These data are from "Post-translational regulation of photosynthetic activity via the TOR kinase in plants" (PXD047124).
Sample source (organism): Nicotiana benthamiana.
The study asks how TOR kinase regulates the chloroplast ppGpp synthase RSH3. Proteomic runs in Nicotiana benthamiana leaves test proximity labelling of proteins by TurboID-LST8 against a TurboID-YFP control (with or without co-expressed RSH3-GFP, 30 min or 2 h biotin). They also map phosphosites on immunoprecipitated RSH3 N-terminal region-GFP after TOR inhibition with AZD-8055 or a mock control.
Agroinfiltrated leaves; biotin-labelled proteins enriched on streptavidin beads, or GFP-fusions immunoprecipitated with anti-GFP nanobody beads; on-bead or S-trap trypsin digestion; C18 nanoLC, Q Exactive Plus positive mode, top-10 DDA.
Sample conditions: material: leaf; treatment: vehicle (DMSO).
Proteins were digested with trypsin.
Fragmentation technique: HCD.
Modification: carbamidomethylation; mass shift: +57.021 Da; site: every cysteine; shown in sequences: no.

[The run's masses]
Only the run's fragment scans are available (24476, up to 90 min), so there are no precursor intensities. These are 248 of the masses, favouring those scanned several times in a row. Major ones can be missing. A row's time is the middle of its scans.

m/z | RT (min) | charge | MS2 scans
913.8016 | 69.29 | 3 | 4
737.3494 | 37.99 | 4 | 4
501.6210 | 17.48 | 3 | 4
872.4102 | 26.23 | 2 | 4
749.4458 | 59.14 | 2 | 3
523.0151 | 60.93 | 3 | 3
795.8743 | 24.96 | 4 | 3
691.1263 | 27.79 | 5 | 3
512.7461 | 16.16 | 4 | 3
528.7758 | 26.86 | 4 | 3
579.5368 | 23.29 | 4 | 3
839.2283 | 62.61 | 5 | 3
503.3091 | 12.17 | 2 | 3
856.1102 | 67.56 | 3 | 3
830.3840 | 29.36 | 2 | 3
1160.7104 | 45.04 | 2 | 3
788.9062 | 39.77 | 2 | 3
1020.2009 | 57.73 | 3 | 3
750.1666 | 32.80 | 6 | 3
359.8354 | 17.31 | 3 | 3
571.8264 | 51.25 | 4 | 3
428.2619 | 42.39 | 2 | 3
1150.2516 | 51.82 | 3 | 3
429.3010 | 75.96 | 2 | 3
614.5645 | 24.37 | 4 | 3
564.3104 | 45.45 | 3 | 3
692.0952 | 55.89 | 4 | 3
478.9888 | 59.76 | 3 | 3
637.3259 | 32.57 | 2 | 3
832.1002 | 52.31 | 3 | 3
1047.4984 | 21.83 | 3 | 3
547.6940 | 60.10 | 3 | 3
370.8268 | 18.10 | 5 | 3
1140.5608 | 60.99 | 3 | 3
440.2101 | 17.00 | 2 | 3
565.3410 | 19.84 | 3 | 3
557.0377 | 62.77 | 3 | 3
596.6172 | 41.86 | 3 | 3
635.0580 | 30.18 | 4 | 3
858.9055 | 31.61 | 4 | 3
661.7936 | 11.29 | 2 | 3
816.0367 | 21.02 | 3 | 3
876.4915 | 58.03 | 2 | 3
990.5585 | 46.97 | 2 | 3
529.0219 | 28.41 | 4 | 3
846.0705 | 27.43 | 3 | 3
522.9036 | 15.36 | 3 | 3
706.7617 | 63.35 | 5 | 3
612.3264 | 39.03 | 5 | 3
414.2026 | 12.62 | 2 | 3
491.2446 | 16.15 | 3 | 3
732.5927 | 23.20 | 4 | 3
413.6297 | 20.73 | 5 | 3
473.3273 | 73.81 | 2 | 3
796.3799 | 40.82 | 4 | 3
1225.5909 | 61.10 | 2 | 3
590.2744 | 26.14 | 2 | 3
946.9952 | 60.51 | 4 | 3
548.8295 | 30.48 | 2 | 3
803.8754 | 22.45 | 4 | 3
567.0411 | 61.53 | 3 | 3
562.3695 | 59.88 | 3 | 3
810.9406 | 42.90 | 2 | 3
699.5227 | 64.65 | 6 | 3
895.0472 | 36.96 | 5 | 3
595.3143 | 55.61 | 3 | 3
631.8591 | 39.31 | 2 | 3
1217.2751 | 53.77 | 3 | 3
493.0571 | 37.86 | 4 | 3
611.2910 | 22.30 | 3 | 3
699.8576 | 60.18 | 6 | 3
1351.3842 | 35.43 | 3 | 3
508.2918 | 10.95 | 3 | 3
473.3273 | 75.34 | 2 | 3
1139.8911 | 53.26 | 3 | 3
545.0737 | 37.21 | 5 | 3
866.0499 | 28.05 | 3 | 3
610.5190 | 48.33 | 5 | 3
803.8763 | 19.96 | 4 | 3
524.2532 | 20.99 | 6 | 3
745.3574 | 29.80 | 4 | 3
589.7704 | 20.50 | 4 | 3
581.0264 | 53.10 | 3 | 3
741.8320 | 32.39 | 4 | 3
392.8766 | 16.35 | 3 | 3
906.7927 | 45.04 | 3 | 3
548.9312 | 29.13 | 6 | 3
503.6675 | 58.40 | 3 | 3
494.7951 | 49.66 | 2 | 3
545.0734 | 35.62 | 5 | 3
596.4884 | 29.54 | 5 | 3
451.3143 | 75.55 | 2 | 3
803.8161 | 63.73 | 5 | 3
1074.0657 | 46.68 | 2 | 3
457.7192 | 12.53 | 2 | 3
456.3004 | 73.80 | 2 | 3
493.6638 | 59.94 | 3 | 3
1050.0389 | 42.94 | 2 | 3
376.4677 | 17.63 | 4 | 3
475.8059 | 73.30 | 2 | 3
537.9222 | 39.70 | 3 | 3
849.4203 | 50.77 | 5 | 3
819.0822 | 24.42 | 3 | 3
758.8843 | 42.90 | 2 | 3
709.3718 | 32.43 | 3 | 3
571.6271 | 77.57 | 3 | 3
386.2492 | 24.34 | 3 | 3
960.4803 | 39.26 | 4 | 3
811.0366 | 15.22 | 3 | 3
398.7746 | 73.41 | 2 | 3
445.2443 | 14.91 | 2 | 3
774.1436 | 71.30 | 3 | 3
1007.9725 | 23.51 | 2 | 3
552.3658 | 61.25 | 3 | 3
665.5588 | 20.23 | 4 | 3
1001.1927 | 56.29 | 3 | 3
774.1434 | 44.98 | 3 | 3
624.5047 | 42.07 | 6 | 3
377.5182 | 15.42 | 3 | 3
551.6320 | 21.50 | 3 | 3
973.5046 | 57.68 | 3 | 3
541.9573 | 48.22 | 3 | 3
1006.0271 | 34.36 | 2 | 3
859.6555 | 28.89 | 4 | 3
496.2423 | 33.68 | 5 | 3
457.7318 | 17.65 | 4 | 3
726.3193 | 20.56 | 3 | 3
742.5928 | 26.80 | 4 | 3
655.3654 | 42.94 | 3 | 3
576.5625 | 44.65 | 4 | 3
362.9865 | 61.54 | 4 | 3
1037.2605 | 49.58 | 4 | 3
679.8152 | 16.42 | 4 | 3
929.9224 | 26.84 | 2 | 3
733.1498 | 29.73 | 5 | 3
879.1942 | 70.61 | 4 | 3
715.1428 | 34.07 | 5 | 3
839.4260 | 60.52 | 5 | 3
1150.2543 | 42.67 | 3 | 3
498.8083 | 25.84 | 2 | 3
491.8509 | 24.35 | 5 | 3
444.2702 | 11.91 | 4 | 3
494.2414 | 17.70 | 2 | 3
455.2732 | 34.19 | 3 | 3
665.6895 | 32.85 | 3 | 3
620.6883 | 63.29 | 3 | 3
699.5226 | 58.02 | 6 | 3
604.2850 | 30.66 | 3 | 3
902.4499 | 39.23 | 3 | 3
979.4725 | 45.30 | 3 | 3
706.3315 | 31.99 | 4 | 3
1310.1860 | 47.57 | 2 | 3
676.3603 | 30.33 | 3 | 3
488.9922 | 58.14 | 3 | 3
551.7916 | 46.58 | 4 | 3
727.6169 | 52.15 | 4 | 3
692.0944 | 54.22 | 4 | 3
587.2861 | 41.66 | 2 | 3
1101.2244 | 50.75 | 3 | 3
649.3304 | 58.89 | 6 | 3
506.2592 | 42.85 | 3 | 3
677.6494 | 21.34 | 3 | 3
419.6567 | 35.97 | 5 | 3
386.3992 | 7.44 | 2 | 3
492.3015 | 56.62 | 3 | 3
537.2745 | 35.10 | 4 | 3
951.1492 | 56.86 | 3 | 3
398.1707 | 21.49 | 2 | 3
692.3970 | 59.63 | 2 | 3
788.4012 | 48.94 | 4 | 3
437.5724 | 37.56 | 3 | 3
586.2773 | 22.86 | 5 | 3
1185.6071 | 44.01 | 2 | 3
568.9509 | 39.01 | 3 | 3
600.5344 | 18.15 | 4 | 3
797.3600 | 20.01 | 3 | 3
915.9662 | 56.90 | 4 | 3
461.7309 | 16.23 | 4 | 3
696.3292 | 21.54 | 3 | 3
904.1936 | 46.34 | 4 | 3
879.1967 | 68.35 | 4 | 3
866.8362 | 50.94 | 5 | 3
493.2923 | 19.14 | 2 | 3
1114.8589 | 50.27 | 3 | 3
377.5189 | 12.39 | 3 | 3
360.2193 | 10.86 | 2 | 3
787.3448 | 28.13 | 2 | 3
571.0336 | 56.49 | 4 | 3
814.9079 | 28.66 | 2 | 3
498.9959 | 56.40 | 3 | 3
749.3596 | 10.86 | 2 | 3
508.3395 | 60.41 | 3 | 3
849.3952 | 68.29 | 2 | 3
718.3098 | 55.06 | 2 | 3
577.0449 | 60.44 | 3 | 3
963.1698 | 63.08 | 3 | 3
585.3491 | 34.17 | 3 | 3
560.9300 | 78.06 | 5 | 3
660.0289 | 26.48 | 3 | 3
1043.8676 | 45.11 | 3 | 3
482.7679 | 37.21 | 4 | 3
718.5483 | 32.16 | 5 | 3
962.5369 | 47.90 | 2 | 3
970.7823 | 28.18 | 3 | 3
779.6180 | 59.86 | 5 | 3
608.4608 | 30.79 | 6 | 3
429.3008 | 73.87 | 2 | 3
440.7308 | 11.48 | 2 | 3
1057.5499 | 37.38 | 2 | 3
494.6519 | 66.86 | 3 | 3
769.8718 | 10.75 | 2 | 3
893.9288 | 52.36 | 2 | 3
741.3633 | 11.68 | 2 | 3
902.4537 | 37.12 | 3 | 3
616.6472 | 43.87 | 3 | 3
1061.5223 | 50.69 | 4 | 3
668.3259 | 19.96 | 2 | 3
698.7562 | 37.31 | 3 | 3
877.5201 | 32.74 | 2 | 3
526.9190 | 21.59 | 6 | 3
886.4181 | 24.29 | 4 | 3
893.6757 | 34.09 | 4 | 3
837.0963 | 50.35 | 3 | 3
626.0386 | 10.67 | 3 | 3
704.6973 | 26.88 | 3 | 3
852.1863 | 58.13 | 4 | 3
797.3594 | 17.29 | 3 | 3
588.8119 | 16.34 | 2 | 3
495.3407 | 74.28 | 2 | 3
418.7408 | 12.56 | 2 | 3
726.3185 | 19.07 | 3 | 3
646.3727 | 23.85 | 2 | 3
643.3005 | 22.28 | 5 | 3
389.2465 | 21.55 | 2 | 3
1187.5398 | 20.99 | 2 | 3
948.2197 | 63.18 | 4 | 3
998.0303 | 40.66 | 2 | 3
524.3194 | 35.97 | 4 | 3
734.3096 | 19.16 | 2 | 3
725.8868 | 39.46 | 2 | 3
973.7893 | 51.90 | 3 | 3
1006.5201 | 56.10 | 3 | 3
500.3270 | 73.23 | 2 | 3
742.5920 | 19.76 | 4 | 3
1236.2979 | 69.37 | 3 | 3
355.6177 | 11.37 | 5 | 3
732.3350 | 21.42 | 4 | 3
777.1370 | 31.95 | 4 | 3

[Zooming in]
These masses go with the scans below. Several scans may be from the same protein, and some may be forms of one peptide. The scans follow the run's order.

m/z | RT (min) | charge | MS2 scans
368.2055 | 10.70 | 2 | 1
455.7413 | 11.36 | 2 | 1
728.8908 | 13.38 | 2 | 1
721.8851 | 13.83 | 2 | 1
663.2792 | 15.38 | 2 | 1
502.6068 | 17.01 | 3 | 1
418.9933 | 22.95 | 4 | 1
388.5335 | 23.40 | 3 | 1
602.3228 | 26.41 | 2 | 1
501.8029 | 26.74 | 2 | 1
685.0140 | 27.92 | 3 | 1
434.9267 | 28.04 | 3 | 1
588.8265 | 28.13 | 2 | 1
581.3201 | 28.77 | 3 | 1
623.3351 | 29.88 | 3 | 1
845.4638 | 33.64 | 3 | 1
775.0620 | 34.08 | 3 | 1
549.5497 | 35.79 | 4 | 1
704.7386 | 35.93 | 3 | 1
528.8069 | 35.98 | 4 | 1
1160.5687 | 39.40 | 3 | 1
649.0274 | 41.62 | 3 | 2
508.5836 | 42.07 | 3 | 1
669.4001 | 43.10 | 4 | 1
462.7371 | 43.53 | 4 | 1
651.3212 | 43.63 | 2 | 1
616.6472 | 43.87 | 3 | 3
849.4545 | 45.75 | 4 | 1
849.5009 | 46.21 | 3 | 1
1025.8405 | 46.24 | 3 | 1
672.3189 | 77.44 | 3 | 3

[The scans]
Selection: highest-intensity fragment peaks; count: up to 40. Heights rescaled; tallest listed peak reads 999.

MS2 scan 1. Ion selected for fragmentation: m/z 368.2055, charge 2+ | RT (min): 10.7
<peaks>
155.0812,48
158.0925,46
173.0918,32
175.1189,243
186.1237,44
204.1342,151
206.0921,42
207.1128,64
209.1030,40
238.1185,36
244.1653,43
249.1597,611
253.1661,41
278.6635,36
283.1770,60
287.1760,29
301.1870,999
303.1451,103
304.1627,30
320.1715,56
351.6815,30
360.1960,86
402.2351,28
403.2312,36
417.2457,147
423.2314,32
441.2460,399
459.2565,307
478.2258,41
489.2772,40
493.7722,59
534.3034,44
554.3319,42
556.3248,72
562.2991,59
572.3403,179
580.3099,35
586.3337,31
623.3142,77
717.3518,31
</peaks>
Rank 1: YIGTPGK [99%]
From: Fructose-bisphosphate aldolase (LOC104236811, A0A1U7XHJ7, Nicotiana sylvestris)
Annotation:
  301.1870 y3
  249.1597 a2
  441.2460 y5-H2O
  459.2565 y5
  572.3403 y6
  204.1342 y2
  283.1770 y3-H2O
  155.0812 internal PG
  186.1237 y2-H2O
  554.3319 y6-H2O
  402.2351 y4

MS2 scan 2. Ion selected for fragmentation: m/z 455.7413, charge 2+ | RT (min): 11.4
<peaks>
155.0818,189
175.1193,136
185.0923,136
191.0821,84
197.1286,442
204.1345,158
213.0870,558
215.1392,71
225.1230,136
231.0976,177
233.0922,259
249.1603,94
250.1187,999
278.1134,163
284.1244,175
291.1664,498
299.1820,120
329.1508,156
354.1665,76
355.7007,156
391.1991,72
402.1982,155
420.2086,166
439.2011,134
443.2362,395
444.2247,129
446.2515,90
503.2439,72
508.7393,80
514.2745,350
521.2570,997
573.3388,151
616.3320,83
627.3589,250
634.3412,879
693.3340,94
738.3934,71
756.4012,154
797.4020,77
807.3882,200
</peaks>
Rank 1: GPELAPNGR [99%]
From: Uncharacterized protein LOC104218542 (LOC104218542, A0A1U7VR03, Nicotiana sylvestris)
Annotation:
  443.2362 y4
  514.2745 y5
  627.3589 y6
  155.0818 b2
  284.1244 b3
  756.4012 y7
  175.1193 y1
  738.3934 y7-H2O

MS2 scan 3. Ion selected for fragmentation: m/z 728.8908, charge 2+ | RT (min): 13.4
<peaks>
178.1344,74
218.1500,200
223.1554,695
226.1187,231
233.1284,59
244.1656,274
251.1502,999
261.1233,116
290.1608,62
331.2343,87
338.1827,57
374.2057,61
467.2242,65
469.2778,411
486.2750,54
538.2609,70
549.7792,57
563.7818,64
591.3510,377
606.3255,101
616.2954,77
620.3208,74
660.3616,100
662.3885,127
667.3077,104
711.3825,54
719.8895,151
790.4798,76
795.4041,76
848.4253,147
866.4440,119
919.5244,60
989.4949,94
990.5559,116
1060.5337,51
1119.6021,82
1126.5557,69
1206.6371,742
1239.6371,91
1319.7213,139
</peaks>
Rank 1: unassigned

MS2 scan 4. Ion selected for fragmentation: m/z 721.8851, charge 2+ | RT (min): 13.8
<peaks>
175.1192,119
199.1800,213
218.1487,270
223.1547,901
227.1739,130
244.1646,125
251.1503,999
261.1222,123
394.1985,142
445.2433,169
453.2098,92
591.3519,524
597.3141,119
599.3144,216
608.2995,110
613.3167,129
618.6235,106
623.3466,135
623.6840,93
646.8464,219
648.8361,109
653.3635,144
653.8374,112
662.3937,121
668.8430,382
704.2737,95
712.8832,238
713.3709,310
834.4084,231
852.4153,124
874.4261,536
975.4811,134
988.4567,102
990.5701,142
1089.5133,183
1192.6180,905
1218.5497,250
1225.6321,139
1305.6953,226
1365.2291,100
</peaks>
Rank 1: HLSDAEKAPYIAK [99%]
From: HMG1/2-like protein (LOC104240841, A0A1U7Y5H2, Nicotiana sylvestris)
Annotation:
  251.1503 b2
  1192.6180 y11
  223.1547 a2
  591.3519 y5
  713.3709 parent-NH3++
  218.1487 y2
  712.8832 parent-H2O++
  834.4084 b8-H2O
  1305.6953 y12
  445.2433 internal APYI
  653.3635 y12++
  990.5701 y9
  1225.6321 b11
  613.3167 b11++
  852.4153 b8
  261.1222 internal PY
  662.3937 y6
  648.8361 b12++
  453.2098 b4

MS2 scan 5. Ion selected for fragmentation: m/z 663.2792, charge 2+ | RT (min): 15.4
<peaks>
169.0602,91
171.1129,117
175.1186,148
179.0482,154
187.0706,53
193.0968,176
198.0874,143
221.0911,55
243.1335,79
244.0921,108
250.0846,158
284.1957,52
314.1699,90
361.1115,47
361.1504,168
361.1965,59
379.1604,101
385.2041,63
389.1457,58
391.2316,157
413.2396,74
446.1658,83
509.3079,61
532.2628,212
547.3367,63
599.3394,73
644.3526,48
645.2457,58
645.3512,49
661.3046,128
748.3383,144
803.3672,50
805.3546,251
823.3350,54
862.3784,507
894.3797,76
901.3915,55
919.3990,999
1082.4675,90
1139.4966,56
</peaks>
Rank 1: EGGYGGGSEGNWR [99%]
From: Glycine-rich RNA-binding protein-like (LOC104224659, Q40426, Nicotiana sylvestris)
Annotation:
  919.3990 y9
  862.3784 y8
  805.3546 y7
  532.2628 y4
  193.0968 internal GY-CO
  175.1186 y1
  748.3383 y6
  661.3046 y5
  244.0921 b3
  169.0602 b2-H2O
  1082.4675 y10
  446.1658 b5-H2O
  361.1965 y2
  389.1457 b4-H2O
  1139.4966 y11
  901.3915 y9-H2O
  221.0911 internal GY
  187.0706 b2

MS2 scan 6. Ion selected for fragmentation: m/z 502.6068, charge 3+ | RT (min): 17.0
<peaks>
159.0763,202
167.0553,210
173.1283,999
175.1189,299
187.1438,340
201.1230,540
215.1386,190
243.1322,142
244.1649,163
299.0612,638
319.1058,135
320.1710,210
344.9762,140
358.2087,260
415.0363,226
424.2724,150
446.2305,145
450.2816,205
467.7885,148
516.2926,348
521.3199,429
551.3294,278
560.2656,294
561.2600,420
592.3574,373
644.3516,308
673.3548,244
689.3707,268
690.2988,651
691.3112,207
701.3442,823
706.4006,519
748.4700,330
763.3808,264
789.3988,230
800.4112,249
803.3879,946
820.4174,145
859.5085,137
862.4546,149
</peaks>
Rank 1: KGISAEDVNAAFRK [90%]
From: Glyceraldehyde-3-phosphate dehydrogenase (LOC107796678, A0A1S4AE99, Nicotiana tabacum)
Annotation:
  701.3442 b7
  706.4006 y6
  521.3199 y4
  592.3574 y5
  689.3707 y13++
  800.4112 b8
  673.3548 a7
  450.2816 y3

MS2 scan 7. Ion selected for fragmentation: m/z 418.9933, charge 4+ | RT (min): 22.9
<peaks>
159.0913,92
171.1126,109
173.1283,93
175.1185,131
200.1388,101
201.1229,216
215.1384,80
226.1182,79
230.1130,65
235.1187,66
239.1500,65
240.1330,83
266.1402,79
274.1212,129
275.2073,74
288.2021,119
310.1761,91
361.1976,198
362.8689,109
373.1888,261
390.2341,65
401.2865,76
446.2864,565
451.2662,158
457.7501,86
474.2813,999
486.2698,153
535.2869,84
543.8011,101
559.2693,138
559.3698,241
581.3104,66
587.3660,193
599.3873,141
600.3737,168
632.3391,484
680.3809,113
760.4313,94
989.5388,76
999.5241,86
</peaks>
Rank 1: RFGLLPTQKPPQKY [99%]
From: Nucleolar protein 10 (LOC104228595, A0A1U7WYR6, Nicotiana sylvestris)
Annotation:
  474.2813 b4
  446.2864 a4
  632.3391 y5
  559.3698 a5
  361.1976 b3
  587.3660 b5
  451.2662 internal QKPP
  486.2698 y8-H2O++
  362.8689 y9+++
  171.1126 internal GL
  543.8011 y9++
  760.4313 y6
  310.1761 y2
  535.2869 y4
  226.1182 internal PQ
  989.5388 y8
  230.1130 internal TQ

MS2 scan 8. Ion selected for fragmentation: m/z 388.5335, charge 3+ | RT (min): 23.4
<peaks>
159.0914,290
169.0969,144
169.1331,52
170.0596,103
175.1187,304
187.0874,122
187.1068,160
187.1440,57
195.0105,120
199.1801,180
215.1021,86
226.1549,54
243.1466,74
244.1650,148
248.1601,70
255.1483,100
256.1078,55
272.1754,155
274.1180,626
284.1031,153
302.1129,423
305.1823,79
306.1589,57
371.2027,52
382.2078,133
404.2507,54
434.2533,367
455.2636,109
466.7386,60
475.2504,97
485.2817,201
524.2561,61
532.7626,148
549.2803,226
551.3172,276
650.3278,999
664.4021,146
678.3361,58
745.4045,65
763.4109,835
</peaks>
Rank 1: VDWLTDKMR [99%]
From: Eukaryotic initiation factor 4A-9 (Q40471, Nicotiana tabacum)
Annotation:
  650.3278 y5
  763.4109 y6
  274.1180 internal DW-CO
  302.1129 internal DW
  434.2533 y3
  175.1187 y1
  159.0914 immonium W
  549.2803 y4
  187.1068 a2
  532.7626 y8++
  382.2078 y6++
  475.2504 y7++
  215.1021 b2
  745.4045 y6-H2O
  466.7386 y7-NH3++
  306.1589 y2

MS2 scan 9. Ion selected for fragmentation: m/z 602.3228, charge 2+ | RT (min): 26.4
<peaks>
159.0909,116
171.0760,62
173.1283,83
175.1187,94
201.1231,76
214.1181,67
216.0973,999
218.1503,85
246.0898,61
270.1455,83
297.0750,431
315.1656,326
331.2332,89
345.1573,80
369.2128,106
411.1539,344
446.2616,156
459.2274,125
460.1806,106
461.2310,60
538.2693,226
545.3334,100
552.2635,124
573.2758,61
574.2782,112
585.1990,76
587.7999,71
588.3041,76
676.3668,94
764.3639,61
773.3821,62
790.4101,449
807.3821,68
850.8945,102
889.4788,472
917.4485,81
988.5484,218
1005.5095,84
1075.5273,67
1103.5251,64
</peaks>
Rank 1: TNVVNMVDIAK [99%]
From: Eukaryotic translation initiation factor 5-like (LOC104221886, A0A1U7VY84, Nicotiana sylvestris)
Annotation:
  216.0973 b2
  889.4788 y8
  790.4101 y7
  315.1656 b3
  988.5484 y9
  446.2616 y4
  459.2274 internal MVDI
  545.3334 y5
  676.3668 y6
  331.2332 y3
  218.1503 y2
  345.1573 internal VNM
  201.1231 y2-NH3
  214.1181 internal NV
  773.3821 y7-NH3
  246.0898 internal NM

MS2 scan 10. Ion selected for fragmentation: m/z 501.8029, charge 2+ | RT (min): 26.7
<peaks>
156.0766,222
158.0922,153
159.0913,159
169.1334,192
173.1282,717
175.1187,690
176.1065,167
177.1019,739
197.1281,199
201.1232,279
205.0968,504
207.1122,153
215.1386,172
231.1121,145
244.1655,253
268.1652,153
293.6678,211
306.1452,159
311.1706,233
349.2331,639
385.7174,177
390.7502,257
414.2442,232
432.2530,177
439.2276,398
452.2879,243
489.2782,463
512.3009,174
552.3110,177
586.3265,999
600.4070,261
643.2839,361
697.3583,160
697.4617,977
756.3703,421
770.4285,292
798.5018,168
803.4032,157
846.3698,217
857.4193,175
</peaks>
Rank 1: GFTPVALAVK [90%]
From: YTH domain-containing family protein (LOC104216148, A0A1U7VRD4, Nicotiana sylvestris)
Annotation:
  697.4617 y7
  177.1019 a2
  349.2331 y7++
  205.0968 b2
  600.4070 y6
  390.7502 y8-H2O++
  452.2879 internal PVALA
  798.5018 y8
  306.1452 b3
  268.1652 internal PVA

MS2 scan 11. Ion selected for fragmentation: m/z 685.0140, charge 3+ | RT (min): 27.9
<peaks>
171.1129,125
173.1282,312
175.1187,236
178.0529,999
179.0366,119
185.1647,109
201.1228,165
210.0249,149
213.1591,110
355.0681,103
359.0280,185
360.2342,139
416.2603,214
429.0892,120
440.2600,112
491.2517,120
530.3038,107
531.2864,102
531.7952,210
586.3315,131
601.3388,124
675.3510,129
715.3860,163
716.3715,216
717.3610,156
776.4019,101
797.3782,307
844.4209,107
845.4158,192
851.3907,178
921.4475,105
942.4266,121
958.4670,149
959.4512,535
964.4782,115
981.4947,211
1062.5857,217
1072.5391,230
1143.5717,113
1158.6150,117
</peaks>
Rank 1: IGANEPSQLAINEN[+0.9840]ANGLAR [55%] or IGANEPSQLAIN[+0.9840]ENANGLAR [25%] or IGANEPSQLAINENAN[+0.9840]GLAR [10%]
From: Fructose-bisphosphate aldolase (LOC104236811, A0A1U7XHJ7, Nicotiana sylvestris)
Annotation, taking the likeliest candidate:
  959.4512 y9
  797.3782 b8
  175.1187 y1
  1072.5391 y10
  716.3715 y7
  416.2603 y4
  981.4947 b10
  845.4158 y8
  171.1129 b2
  601.3388 y6
  942.4266 y9-NH3
  964.4782 b10-NH3
  1143.5717 y11
  530.3038 y5

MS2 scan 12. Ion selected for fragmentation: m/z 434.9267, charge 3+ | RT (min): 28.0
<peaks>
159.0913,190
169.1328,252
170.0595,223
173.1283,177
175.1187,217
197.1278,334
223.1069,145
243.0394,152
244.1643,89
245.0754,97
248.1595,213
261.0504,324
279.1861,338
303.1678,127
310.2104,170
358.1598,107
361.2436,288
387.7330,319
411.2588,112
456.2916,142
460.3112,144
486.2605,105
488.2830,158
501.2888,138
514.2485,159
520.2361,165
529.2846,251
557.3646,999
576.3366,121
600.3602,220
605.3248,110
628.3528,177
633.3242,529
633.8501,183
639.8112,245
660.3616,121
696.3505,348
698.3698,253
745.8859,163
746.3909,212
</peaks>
Rank 1: FKDEIIPVLTK [99%]
From: acetyl-CoA C-acyltransferase (LOC104242888, A0A1U7YAL7, Nicotiana sylvestris)
Annotation:
  557.3646 y5
  633.3242 b5
  279.1861 y5++
  361.2436 y3
  248.1595 y2
  310.2104 internal IPV
  520.2361 b4
  460.3112 y4
  411.2588 internal PVLT
  605.3248 a5
  358.1598 internal DEI

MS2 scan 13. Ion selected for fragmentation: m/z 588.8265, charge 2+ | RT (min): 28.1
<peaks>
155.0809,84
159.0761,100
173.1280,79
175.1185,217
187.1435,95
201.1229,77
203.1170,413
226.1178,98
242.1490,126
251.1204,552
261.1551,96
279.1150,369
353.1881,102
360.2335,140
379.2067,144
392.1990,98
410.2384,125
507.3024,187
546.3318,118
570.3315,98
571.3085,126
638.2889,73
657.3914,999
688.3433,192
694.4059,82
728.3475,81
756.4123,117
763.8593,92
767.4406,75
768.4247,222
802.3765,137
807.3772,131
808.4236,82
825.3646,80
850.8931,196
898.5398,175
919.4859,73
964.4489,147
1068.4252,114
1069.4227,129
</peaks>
Rank 1: FMLQPGALATK [90%]
From: Splicing factor U2af large subunit (LOC104240831, A0A1U7XSX2, Nicotiana sylvestris)
Annotation:
  657.3914 y7
  251.1204 a2
  279.1150 b2
  768.4247 y8-NH3
  898.5398 y9
  242.1490 internal GAL
  410.2384 internal PGALA
  392.1990 b3
  226.1178 internal PGA
  728.3475 b7-NH3
  767.4406 y8-H2O

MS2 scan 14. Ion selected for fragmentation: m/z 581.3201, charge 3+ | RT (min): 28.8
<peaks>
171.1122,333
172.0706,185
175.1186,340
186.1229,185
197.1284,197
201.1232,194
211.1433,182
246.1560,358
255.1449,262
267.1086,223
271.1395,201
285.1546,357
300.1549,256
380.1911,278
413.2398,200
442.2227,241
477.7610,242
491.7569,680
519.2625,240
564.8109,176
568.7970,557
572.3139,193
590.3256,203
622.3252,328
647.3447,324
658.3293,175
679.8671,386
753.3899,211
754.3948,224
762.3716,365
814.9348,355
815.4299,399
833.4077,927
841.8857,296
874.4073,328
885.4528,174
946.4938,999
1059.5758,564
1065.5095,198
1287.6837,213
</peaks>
Rank 1: IGNVADIIIADQSERK [99%]
From: Bifunctional aspartokinase/homoserine dehydrogenase, chloroplastic-like (LOC104226285, A0A1U7WD14, Nicotiana sylvestris)
Annotation:
  946.4938 y8
  833.4077 y7
  1059.5758 y9
  815.4299 y15++ isotope
  679.8671 y12++
  762.3716 y6
  285.1546 b3
  814.9348 y15++
  171.1122 b2
  647.3447 y5
  300.1549 internal ADI
  1287.6837 y11
  271.1395 internal GNV
  413.2398 internal ADII
Likely co-fragmented peptide: EHLPIYITDSMVGHK [z=3] - b2 267.1086, b3 380.1911, b5 590.3256, y6 658.3293, b6 753.3899, y8 874.4073

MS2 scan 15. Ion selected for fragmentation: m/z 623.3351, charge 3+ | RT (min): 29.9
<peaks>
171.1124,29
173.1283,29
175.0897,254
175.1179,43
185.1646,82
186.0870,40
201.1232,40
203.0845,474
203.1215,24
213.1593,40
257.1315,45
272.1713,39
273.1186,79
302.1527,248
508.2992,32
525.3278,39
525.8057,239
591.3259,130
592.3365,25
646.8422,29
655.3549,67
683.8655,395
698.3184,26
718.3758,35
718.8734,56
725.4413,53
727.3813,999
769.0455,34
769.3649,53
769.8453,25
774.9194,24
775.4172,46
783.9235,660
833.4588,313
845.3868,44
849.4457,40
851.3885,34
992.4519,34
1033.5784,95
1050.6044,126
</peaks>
Rank 1: AMVLSGQMPVESLPRPR [99%]
From: Uncharacterized protein LOC104218542 (LOC104218542, A0A1U7VR03, Nicotiana sylvestris)
Annotation:
  727.3813 y13++
  783.9235 y14++
  203.0845 b2
  683.8655 y12++
  833.4588 y15++
  175.0897 a2
  302.1527 b3
  525.8057 y9++
  591.3259 y10++
  1050.6044 y9
  1033.5784 y9-NH3
  185.1646 internal VL-CO
  273.1186 internal SGQ
  655.3549 y11++
  718.8734 y13-NH3++
  725.4413 y6
  775.4172 y14-NH3++
  175.1179 y1
  213.1593 internal VL
  186.0870 internal GQ
  201.1232 internal LS
  272.1713 y2
  525.3278 y4
  718.3758 y13-H2O++
  508.2992 y4-NH3
  173.1283 internal LS-CO
  646.8422 y11-NH3++
  774.9194 y14-H2O++

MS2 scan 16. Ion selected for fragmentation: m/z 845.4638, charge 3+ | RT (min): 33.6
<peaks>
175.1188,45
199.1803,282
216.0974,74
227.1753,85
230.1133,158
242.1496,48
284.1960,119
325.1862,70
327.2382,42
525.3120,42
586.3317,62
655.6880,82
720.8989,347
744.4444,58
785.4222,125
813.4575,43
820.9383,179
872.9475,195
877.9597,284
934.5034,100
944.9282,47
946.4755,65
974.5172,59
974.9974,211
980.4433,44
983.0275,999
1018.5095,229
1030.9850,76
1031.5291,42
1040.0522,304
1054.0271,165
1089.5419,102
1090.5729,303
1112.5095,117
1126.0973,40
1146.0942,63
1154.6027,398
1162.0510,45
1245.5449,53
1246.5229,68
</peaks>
Rank 1: LIGATNPLNAEPGTIRGDLAVQTGR [99%]
From: Nucleoside diphosphate kinase 2, chloroplastic (NDPK2, Q852S5, Nicotiana tabacum)
Annotation:
  983.0275 y19++
  1154.6027 y23++
  720.8989 y14++
  1040.0522 y20++
  1090.5729 y21++
  877.9597 y17++
  199.1803 a2
  820.9383 y16++
  230.1133 internal QT
  785.4222 y15++
  284.1960 b3
  934.5034 y18++
  227.1753 b2
  216.0974 internal TN
  325.1862 internal NPL
  1146.0942 y23-NH3++
  974.5172 y19-NH3++
  242.1496 internal IGA
  175.1188 y1
  525.3120 internal PGTIR
  1031.5291 y20-NH3++
  1126.0973 y22++

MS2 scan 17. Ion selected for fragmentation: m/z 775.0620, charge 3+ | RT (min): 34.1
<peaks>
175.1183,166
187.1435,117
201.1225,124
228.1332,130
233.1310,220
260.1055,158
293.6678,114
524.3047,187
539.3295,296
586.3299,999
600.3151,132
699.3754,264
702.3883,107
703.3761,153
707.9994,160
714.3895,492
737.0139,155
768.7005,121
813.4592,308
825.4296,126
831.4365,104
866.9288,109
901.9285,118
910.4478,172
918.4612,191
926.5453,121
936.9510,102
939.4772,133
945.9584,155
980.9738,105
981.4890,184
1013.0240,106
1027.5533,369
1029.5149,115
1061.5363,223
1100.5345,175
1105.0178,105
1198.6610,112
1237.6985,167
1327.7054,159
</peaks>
Rank 1: NSPFDLSTSHPIPNLGSPTSVR [90%]
From: Quinone oxidoreductase-like protein 2 homolog (LOC104248745, A0A1U7YX93, Nicotiana sylvestris)
Annotation:
  1027.5533 y10
  1061.5363 y20++
  1237.6985 y12
  175.1183 y1
  703.3761 y7
  939.4772 y18++
  825.4296 y16++
  1013.0240 y19++

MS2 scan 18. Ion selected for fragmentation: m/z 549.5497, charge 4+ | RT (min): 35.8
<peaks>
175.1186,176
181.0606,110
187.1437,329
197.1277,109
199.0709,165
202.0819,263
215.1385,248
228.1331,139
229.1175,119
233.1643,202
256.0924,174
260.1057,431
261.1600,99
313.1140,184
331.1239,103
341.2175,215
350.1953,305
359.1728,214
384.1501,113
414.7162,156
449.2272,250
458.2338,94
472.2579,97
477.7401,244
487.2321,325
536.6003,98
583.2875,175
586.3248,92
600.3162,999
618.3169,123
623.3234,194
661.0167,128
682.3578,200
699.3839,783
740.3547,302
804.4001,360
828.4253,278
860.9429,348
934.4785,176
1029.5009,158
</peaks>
Rank 1: ITLFLKEDQLEYLEERR [90%]
From: Heat shock cognate protein 80-like (LOC104215281, A0A1U7VN87, Nicotiana sylvestris)
Annotation:
  804.4001 y12++
  860.9429 y13++
  187.1437 a2
  740.3547 y11++
  215.1385 b2
  623.3234 y14+++
  175.1186 y1
  934.4785 y14++
  661.0167 y15+++
  618.3169 y9++
  197.1277 b2-H2O
  536.6003 y12+++
  472.2579 b8-NH3++

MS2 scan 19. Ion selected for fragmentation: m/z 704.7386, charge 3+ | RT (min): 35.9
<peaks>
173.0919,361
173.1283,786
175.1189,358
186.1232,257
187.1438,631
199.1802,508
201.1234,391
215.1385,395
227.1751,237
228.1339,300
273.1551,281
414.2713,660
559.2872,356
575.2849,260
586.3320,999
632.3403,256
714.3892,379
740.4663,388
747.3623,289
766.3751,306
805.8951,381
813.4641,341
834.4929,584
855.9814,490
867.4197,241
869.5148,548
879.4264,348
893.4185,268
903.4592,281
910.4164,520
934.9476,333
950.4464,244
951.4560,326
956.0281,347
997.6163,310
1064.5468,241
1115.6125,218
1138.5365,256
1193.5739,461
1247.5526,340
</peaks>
Rank 1: TASGKPFVDVLKEGGVLPGIK [90%]
From: Fructose-bisphosphate aldolase (LOC104236811, A0A1U7XHJ7, Nicotiana sylvestris)
Annotation:
  414.2713 y4
  834.4929 y16++
  869.5148 y9
  740.4663 y8
  173.0919 b2
  997.6163 y10
  273.1551 internal SGK
  903.4592 b9
  1115.6125 b11

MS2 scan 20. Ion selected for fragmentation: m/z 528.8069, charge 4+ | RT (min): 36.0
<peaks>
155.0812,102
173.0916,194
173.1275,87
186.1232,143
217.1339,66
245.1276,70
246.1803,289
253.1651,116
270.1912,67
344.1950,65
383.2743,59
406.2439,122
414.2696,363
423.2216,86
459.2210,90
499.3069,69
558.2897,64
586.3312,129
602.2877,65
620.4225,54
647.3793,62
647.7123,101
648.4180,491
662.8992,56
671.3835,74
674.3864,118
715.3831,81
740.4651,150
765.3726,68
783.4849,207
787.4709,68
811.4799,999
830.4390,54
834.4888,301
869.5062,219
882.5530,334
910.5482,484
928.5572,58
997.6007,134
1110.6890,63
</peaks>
The same neutral mass as scan 19, at another charge and at about the same time. Recurring here: scan 19's b2, y4, y8, y9, y10 and y16++.
Rank 1: TASGKPFVDVLKEGGVLPGIK [90%]
From: Fructose-bisphosphate aldolase (LOC104236811, A0A1U7XHJ7, Nicotiana sylvestris)
Annotation:
  414.2696 y4
  834.4888 y16++
  869.5062 y9
  173.0916 b2
  740.4651 y8
  997.6007 y10
  155.0812 b2-H2O
  647.7123 y19+++ isotope
  459.2210 internal PFVD
  715.3831 b14++
  499.3069 y10++
  344.1950 internal PFV
  558.2897 internal PFVDV
  1110.6890 y11
  647.3793 y19+++
  662.8992 y13++

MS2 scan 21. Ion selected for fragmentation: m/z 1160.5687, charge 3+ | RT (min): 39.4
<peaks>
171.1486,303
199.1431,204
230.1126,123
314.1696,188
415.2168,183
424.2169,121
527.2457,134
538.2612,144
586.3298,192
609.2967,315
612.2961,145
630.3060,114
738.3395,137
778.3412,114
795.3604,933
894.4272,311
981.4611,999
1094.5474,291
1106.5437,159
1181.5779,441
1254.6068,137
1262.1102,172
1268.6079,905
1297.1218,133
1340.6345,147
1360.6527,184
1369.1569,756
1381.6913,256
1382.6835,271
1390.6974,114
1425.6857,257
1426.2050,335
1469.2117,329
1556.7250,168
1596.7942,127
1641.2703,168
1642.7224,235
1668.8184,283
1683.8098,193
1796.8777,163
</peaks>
Rank 1: VVDTQSIGSAYDRYLQSSQLSSLSVGEANNYK [99%]
From: Uncharacterized protein LOC104218542 (LOC104218542, A0A1U7VR03, Nicotiana sylvestris)
Annotation:
  981.4611 y9
  795.3604 y7
  1268.6079 y12
  1369.1569 y25++
  1181.5779 y11
  1469.2117 y27++
  609.2967 y5
  894.4272 y8
  171.1486 a2
  1094.5474 y10
  1668.8184 b15
  1382.6835 y13 isotope
  1425.6857 y26++
  1381.6913 y13
  199.1431 b2
  1683.8098 y16
  314.1696 b3
  415.2168 b4
  1641.2703 y30++
  1796.8777 b16
  1106.5437 b20++
  1340.6345 y24++
  612.2961 b6-H2O
  538.2612 y4
  738.3395 y6
  1297.1218 y23++
  1596.7942 y15
  230.1126 internal TQ
  424.2169 y3
  778.3412 y7-NH3
  630.3060 b6

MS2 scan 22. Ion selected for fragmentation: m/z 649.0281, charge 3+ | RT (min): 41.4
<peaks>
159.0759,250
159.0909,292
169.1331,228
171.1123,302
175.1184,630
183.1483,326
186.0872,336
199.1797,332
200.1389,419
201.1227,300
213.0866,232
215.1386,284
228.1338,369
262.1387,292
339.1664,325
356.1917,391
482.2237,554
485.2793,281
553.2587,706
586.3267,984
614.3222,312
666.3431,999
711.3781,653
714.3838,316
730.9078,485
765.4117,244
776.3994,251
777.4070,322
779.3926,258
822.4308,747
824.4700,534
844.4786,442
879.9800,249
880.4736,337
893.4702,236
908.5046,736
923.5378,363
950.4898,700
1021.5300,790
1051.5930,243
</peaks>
Rank 1: GAGANILRAVAGAGVLAGYDK isolated at M+1 [99%]
From: ADP/ATP translocase (LOC104213124, A0A1U7VG88, Nicotiana sylvestris)
Annotation:
  666.3431 y6
  1021.5300 y11
  822.4308 y8
  908.5046 y19++
  553.2587 y5
  950.4898 y10
  482.2237 y4
  824.4700 b9
  730.9078 y15++
  844.4786 y17++
  200.1389 internal NI-CO
  356.1917 internal GANI
  228.1338 internal NI
  923.5378 b10
  186.0872 b3
  171.1123 internal AV
  262.1387 y2
  765.4117 y7
  1051.5930 b12
  893.4702 y9

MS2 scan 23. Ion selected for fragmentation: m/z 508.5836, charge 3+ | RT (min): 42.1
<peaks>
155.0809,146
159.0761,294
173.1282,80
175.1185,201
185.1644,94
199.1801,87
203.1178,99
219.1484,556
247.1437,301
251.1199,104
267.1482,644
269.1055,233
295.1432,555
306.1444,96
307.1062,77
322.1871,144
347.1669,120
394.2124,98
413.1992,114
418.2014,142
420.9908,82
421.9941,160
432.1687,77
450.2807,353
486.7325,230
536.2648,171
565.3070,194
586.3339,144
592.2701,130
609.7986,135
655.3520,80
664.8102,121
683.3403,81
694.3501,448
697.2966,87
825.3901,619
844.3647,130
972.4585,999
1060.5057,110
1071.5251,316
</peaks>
Rank 1: SAFFVFMEDFRK [99%]
From: HMG1/2-like protein (LOC104240841, A0A1U7Y5H2, Nicotiana sylvestris)
Annotation:
  972.4585 y7
  267.1482 internal FF-CO
  825.3901 y6
  219.1484 internal FV-CO
  295.1432 internal FF
  694.3501 y5
  450.2807 y3
  1071.5251 y8
  247.1437 internal FV
  159.0761 b2
  486.7325 y7++
  565.3070 y4
  536.2648 y8++
  609.7986 y9++
  413.1992 y6++
  394.2124 internal FFV
  306.1444 b3
  683.3403 y10++

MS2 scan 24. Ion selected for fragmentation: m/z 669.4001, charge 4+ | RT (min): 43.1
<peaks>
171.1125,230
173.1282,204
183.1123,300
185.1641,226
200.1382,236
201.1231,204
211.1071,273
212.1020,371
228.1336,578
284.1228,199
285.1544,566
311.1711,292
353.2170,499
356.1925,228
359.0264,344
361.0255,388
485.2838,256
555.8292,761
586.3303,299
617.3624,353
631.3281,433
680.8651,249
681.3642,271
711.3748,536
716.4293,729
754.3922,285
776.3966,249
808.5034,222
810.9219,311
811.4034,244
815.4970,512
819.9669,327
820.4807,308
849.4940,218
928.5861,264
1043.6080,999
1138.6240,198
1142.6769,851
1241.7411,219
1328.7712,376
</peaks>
Rank 1: LNGIALRVPTPNVSVVDLVVNVEKK isolated at M+1 [90%]
From: Glyceraldehyde-3-phosphate dehydrogenase (LOC107796678, A0A1S4AE99, Nicotiana tabacum)
Annotation:
  1043.6080 y9
  1142.6769 y10
  716.4293 y6
  228.1336 b2
  285.1544 b3
  815.4970 y7
  1328.7712 y12
  212.1020 internal PN
  617.3624 y5
  819.9669 y15++
  311.1711 internal PNV
  211.1071 b2-NH3
  928.5861 y8
  200.1382 a2
  171.1125 internal GI
  356.1925 internal NGIA
  1241.7411 y11

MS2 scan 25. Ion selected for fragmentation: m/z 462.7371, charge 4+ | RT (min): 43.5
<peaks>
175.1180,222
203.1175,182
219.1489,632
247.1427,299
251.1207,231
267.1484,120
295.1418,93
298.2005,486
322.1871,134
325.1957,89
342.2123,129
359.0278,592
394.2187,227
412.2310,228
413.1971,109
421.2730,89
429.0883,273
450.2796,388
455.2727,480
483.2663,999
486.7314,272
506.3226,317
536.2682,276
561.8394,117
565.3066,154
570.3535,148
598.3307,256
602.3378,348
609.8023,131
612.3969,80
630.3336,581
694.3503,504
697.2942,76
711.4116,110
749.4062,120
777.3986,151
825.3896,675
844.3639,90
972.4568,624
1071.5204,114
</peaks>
Compared with scan 23, this peptide measures about 324.19 Da heavier. Shared peaks include scan 23's y5, y6, y6++, y7, y7++, y8, y8++ and y9++. Moved by the same mass: scan 23's b2 to 483.2663 (b5 here), b3 to 630.3336 (b6 here).
Rank 1: RPASAFFVFMEDFRK [99%]
From: HMG1/2-like protein (LOC104240841, A0A1U7Y5H2, Nicotiana sylvestris)
Annotation:
  483.2663 b5
  825.3896 y6
  219.1489 internal FV-CO
  972.4568 y7
  630.3336 b6
  694.3503 y5
  455.2727 a5
  450.2796 y3
  602.3378 a6
  247.1427 internal FV
  536.2682 y8++
  486.7314 y7++
  412.2310 b4
  394.2187 b4-H2O
  565.3066 y4
  777.3986 b7
  609.8023 y9++
  749.4062 a7
  267.1484 internal FF-CO
  1071.5204 y8
  413.1971 y6++
  295.1418 internal FF
  325.1957 b3

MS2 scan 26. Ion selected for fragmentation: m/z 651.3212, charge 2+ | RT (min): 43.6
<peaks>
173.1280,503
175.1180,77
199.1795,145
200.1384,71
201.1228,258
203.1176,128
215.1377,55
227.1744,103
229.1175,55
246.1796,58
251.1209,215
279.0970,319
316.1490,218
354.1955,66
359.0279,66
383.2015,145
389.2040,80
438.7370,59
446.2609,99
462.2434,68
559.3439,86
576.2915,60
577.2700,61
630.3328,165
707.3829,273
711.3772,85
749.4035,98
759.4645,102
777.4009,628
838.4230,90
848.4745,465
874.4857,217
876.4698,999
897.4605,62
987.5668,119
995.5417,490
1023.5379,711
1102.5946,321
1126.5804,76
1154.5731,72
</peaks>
Relative to scan 25, the neutral mass is about 546.29 Da lighter. Recurring here: that scan's b6 and b7. Moved by the same mass: that scan's y6 to 279.0970 (y2 here).
Rank 1: RPASAFFVFME [99%]
From: HMG1/2-like protein (LOC104240841, A0A1U7Y5H2, Nicotiana sylvestris)
Annotation:
  876.4698 b8
  1023.5379 b9
  777.4009 b7
  995.5417 a9
  848.4745 a8
  279.0970 y2
  630.3328 b6
  749.4035 a7
  389.2040 b7++
  1126.5804 a10
  1154.5731 b10
  438.7370 b8++

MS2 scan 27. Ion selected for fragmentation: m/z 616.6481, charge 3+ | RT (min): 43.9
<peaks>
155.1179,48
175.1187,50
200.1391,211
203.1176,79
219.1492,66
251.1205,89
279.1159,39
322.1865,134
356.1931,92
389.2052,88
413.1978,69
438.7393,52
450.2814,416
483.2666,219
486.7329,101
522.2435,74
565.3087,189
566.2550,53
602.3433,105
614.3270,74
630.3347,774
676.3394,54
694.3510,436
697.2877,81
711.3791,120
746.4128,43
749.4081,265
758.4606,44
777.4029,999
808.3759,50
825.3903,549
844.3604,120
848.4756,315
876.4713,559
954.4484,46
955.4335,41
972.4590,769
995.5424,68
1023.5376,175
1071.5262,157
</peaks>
The same neutral mass as scan 25, at another charge and at about the same time. Shared peaks include scan 25's y3, y4, y5, y6, y6++, y7, y7++ and y8.
Rank 1: RPASAFFVFMEDFRK [99%]
From: HMG1/2-like protein (LOC104240841, A0A1U7Y5H2, Nicotiana sylvestris)
Annotation:
  777.4029 b7
  630.3347 b6
  972.4590 y7
  876.4713 b8
  825.3903 y6
  694.3510 y5
  450.2814 y3
  848.4756 a8
  749.4081 a7
  483.2666 b5
  565.3087 y4
  1023.5376 b9
  1071.5262 y8
  602.3433 a6
  486.7329 y7++
  251.1205 internal FM-CO
  389.2052 b7++
  413.1978 y6++
  995.5424 a9
  676.3394 y5-H2O
  438.7393 b8++
  954.4484 y7-H2O
  955.4335 y7-NH3
  279.1159 internal FM

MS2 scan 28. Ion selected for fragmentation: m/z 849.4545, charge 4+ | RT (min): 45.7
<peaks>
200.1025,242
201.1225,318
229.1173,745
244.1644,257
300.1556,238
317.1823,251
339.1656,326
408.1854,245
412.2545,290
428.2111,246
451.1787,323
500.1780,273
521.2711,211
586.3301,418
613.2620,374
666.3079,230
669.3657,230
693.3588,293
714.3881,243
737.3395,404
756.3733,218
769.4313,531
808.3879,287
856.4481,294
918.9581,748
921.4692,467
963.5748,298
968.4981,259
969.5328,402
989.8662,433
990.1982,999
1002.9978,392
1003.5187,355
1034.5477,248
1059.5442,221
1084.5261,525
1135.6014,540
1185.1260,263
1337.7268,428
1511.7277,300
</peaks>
Rank 1: LDAQPELFIHIIPDKTNNSLTIIDSGIGMTK [90%]
From: a variant or close relative of Heat shock cognate protein 80-like (LOC104215281, A0A1U7VN87, Nicotiana sylvestris)
Annotation:
  990.1982 y27+++ isotope
  229.1173 b2
  1135.6014 y11
  921.4692 y9
  989.8662 y27+++
  1002.9978 y19++
  201.1225 a2
  693.3588 y7
  808.3879 y8
  1034.5477 y10
  428.2111 b4
  300.1556 b3
  1059.5442 y20++

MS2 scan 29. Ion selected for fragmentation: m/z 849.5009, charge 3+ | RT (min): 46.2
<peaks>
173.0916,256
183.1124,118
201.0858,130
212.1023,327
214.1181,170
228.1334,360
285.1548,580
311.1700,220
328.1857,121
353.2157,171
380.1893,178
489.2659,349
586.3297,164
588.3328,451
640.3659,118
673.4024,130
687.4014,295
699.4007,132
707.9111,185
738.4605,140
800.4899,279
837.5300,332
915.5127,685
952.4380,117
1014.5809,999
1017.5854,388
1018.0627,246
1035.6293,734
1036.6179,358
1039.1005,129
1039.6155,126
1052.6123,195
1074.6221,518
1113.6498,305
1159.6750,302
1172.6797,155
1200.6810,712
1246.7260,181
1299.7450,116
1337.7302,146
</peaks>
Rank 1: LNGIALRVPTPNVSVVDLVVNVEK isolated at M+1 [99%]
From: Glyceraldehyde-3-phosphate dehydrogenase (LOC107796678, A0A1S4AE99, Nicotiana tabacum)
Annotation:
  1014.5809 y9
  1035.6293 b10
  1200.6810 y11
  915.5127 y8
  285.1548 b3
  1074.6221 y20++
  588.3328 y5
  228.1334 b2
  489.2659 y4
  837.5300 b8
  212.1023 internal PN
  1113.6498 y10
  1159.6750 y22++
  687.4014 y6
  800.4899 y7
  311.1700 internal PNV
  707.9111 b14-H2O++
  1246.7260 b12
  214.1181 internal NV
  738.4605 b7
  673.4024 b13++
  1039.1005 y19++
  328.1857 internal VDL
  1299.7450 y12

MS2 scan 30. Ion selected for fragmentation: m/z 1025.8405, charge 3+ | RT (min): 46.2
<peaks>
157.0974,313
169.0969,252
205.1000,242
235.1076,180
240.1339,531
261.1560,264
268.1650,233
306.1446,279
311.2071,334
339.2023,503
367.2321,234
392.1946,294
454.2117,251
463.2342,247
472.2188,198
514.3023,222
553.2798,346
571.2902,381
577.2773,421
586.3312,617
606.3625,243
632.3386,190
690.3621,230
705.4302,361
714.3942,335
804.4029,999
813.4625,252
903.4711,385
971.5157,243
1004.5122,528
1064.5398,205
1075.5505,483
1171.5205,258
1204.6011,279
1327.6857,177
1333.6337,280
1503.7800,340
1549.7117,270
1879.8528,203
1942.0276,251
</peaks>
Rank 1: TMPAAVPAVVFLSGGQSEEEATVNLNAMNK [90%]
From: Fructose-bisphosphate aldolase (LOC104236811, A0A1U7XHJ7, Nicotiana sylvestris)
Annotation:
  804.4029 y7
  240.1339 internal PAA
  1004.5122 y9
  339.2023 internal PAAV
  1075.5505 y10
  577.2773 y5
  903.4711 y8
  571.2902 b6
  553.2798 b6-H2O
  392.1946 y3
  1333.6337 y12
  1204.6011 y11
  1549.7117 y14
  261.1560 y2
  169.0969 internal PA
  454.2117 b5-H2O
  463.2342 y4
  205.1000 a2
  367.2321 internal VPAV
  268.1650 internal AVP
  690.3621 y6
  514.3023 internal PAVVF
  472.2188 b5

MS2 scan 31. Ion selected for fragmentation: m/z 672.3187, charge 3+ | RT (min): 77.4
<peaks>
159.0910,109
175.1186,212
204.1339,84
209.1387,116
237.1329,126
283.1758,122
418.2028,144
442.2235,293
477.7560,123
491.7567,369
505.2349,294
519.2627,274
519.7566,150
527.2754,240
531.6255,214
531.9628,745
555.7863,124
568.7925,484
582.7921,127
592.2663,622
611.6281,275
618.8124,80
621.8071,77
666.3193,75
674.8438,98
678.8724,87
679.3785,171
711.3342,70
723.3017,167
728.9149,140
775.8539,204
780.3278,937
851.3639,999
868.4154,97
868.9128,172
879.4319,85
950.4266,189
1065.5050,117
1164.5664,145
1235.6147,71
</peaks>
Rank 1: unknown

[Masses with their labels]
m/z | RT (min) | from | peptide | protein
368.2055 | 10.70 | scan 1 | YIGTPGK | Fructose-bisphosphate aldolase (A0A1U7XHJ7)
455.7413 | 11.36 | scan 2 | GPELAPNGR | Uncharacterized protein LOC104218542 (A0A1U7VR03)
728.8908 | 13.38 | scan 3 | not assigned | -
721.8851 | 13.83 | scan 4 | HLSDAEKAPYIAK | HMG1/2-like protein (A0A1U7Y5H2)
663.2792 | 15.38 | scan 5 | EGGYGGGSEGNWR | Glycine-rich RNA-binding protein-like (Q40426)
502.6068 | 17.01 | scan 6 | KGISAEDVNAAFRK | Glyceraldehyde-3-phosphate dehydrogenase (A0A1S4AE99)
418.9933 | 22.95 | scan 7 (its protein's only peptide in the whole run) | RFGLLPTQKPPQKY | Nucleolar protein 10 (A0A1U7WYR6) (rests on one peptide)
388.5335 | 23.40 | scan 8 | VDWLTDKMR | Eukaryotic initiation factor 4A-9 (Q40471)
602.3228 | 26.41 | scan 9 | TNVVNMVDIAK | Eukaryotic translation initiation factor 5-like (A0A1U7VY84)
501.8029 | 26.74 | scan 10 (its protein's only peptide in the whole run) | GFTPVALAVK | YTH domain-containing family protein (A0A1U7VRD4) (rests on one peptide)
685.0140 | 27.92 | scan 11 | IGANEPSQLAINEN[+0.9840]ANGLAR (site uncertain) | Fructose-bisphosphate aldolase (A0A1U7XHJ7)
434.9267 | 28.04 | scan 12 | FKDEIIPVLTK | acetyl-CoA C-acyltransferase (A0A1U7YAL7)
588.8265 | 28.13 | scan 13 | FMLQPGALATK | Splicing factor U2af large subunit (A0A1U7XSX2)
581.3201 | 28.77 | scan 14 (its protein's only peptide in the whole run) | IGNVADIIIADQSERK | Bifunctional aspartokinase/homoserine dehydrogenase, chloroplastic-like (A0A1U7WD14) (rests on one peptide)
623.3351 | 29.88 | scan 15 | AMVLSGQMPVESLPRPR | Uncharacterized protein LOC104218542 (A0A1U7VR03)
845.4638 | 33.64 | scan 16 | LIGATNPLNAEPGTIRGDLAVQTGR | NDPK2
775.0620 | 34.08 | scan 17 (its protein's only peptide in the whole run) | NSPFDLSTSHPIPNLGSPTSVR | Quinone oxidoreductase-like protein 2 homolog (A0A1U7YX93) (rests on one peptide)
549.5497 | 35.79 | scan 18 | ITLFLKEDQLEYLEERR | Heat shock cognate protein 80-like (A0A1U7VN87)
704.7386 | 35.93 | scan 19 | TASGKPFVDVLKEGGVLPGIK | Fructose-bisphosphate aldolase (A0A1U7XHJ7)
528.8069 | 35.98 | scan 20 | TASGKPFVDVLKEGGVLPGIK | Fructose-bisphosphate aldolase (A0A1U7XHJ7)
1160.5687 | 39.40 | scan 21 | VVDTQSIGSAYDRYLQSSQLSSLSVGEANNYK | Uncharacterized protein LOC104218542 (A0A1U7VR03)
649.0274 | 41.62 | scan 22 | GAGANILRAVAGAGVLAGYDK isolated at M+1 | ADP/ATP translocase (A0A1U7VG88)
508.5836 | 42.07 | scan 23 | SAFFVFMEDFRK | HMG1/2-like protein (A0A1U7Y5H2)
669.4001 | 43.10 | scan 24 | LNGIALRVPTPNVSVVDLVVNVEKK isolated at M+1 | Glyceraldehyde-3-phosphate dehydrogenase (A0A1S4AE99)
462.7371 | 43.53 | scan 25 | RPASAFFVFMEDFRK | HMG1/2-like protein (A0A1U7Y5H2)
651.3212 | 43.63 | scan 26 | RPASAFFVFME | HMG1/2-like protein (A0A1U7Y5H2)
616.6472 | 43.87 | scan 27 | RPASAFFVFMEDFRK | HMG1/2-like protein (A0A1U7Y5H2)
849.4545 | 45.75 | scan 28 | LDAQPELFIHIIPDKTNNSLTIIDSGIGMTK | a variant or close relative of Heat shock cognate protein 80-like (A0A1U7VN87)
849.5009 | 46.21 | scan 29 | LNGIALRVPTPNVSVVDLVVNVEK isolated at M+1 | Glyceraldehyde-3-phosphate dehydrogenase (A0A1S4AE99)
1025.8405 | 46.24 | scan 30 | TMPAAVPAVVFLSGGQSEEEATVNLNAMNK | Fructose-bisphosphate aldolase (A0A1U7XHJ7)
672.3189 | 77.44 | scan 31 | not assigned | -

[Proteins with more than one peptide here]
- Scans 1, 11, 19, 20 and 30: 4 peptides of Fructose-bisphosphate aldolase (LOC104236811, A0A1U7XHJ7, Nicotiana sylvestris). These scans cover residues 18-24, 83-103, 149-168 and 254-283 of its 358 residues.
- Scans 2, 15 and 21: 3 peptides of Uncharacterized protein LOC104218542 (LOC104218542, A0A1U7VR03, Nicotiana sylvestris). These scans cover residues 58-89 and 115-140 of its 251 residues.
- Scans 4, 23, 25, 26 and 27: 4 peptides of HMG1/2-like protein (LOC104240841, A0A1U7Y5H2, Nicotiana sylvestris). These scans cover residues 38-52 and 77-89 of its 138 residues.
- Scans 6, 24 and 29: 3 peptides of Glyceraldehyde-3-phosphate dehydrogenase (LOC107796678, A0A1S4AE99, Nicotiana tabacum). These scans cover residues 312-349 of its 449 residues.
- Scans 18 and 28: 2 peptides of Heat shock cognate protein 80-like (LOC104215281, A0A1U7VN87, Nicotiana sylvestris) or of its close relatives.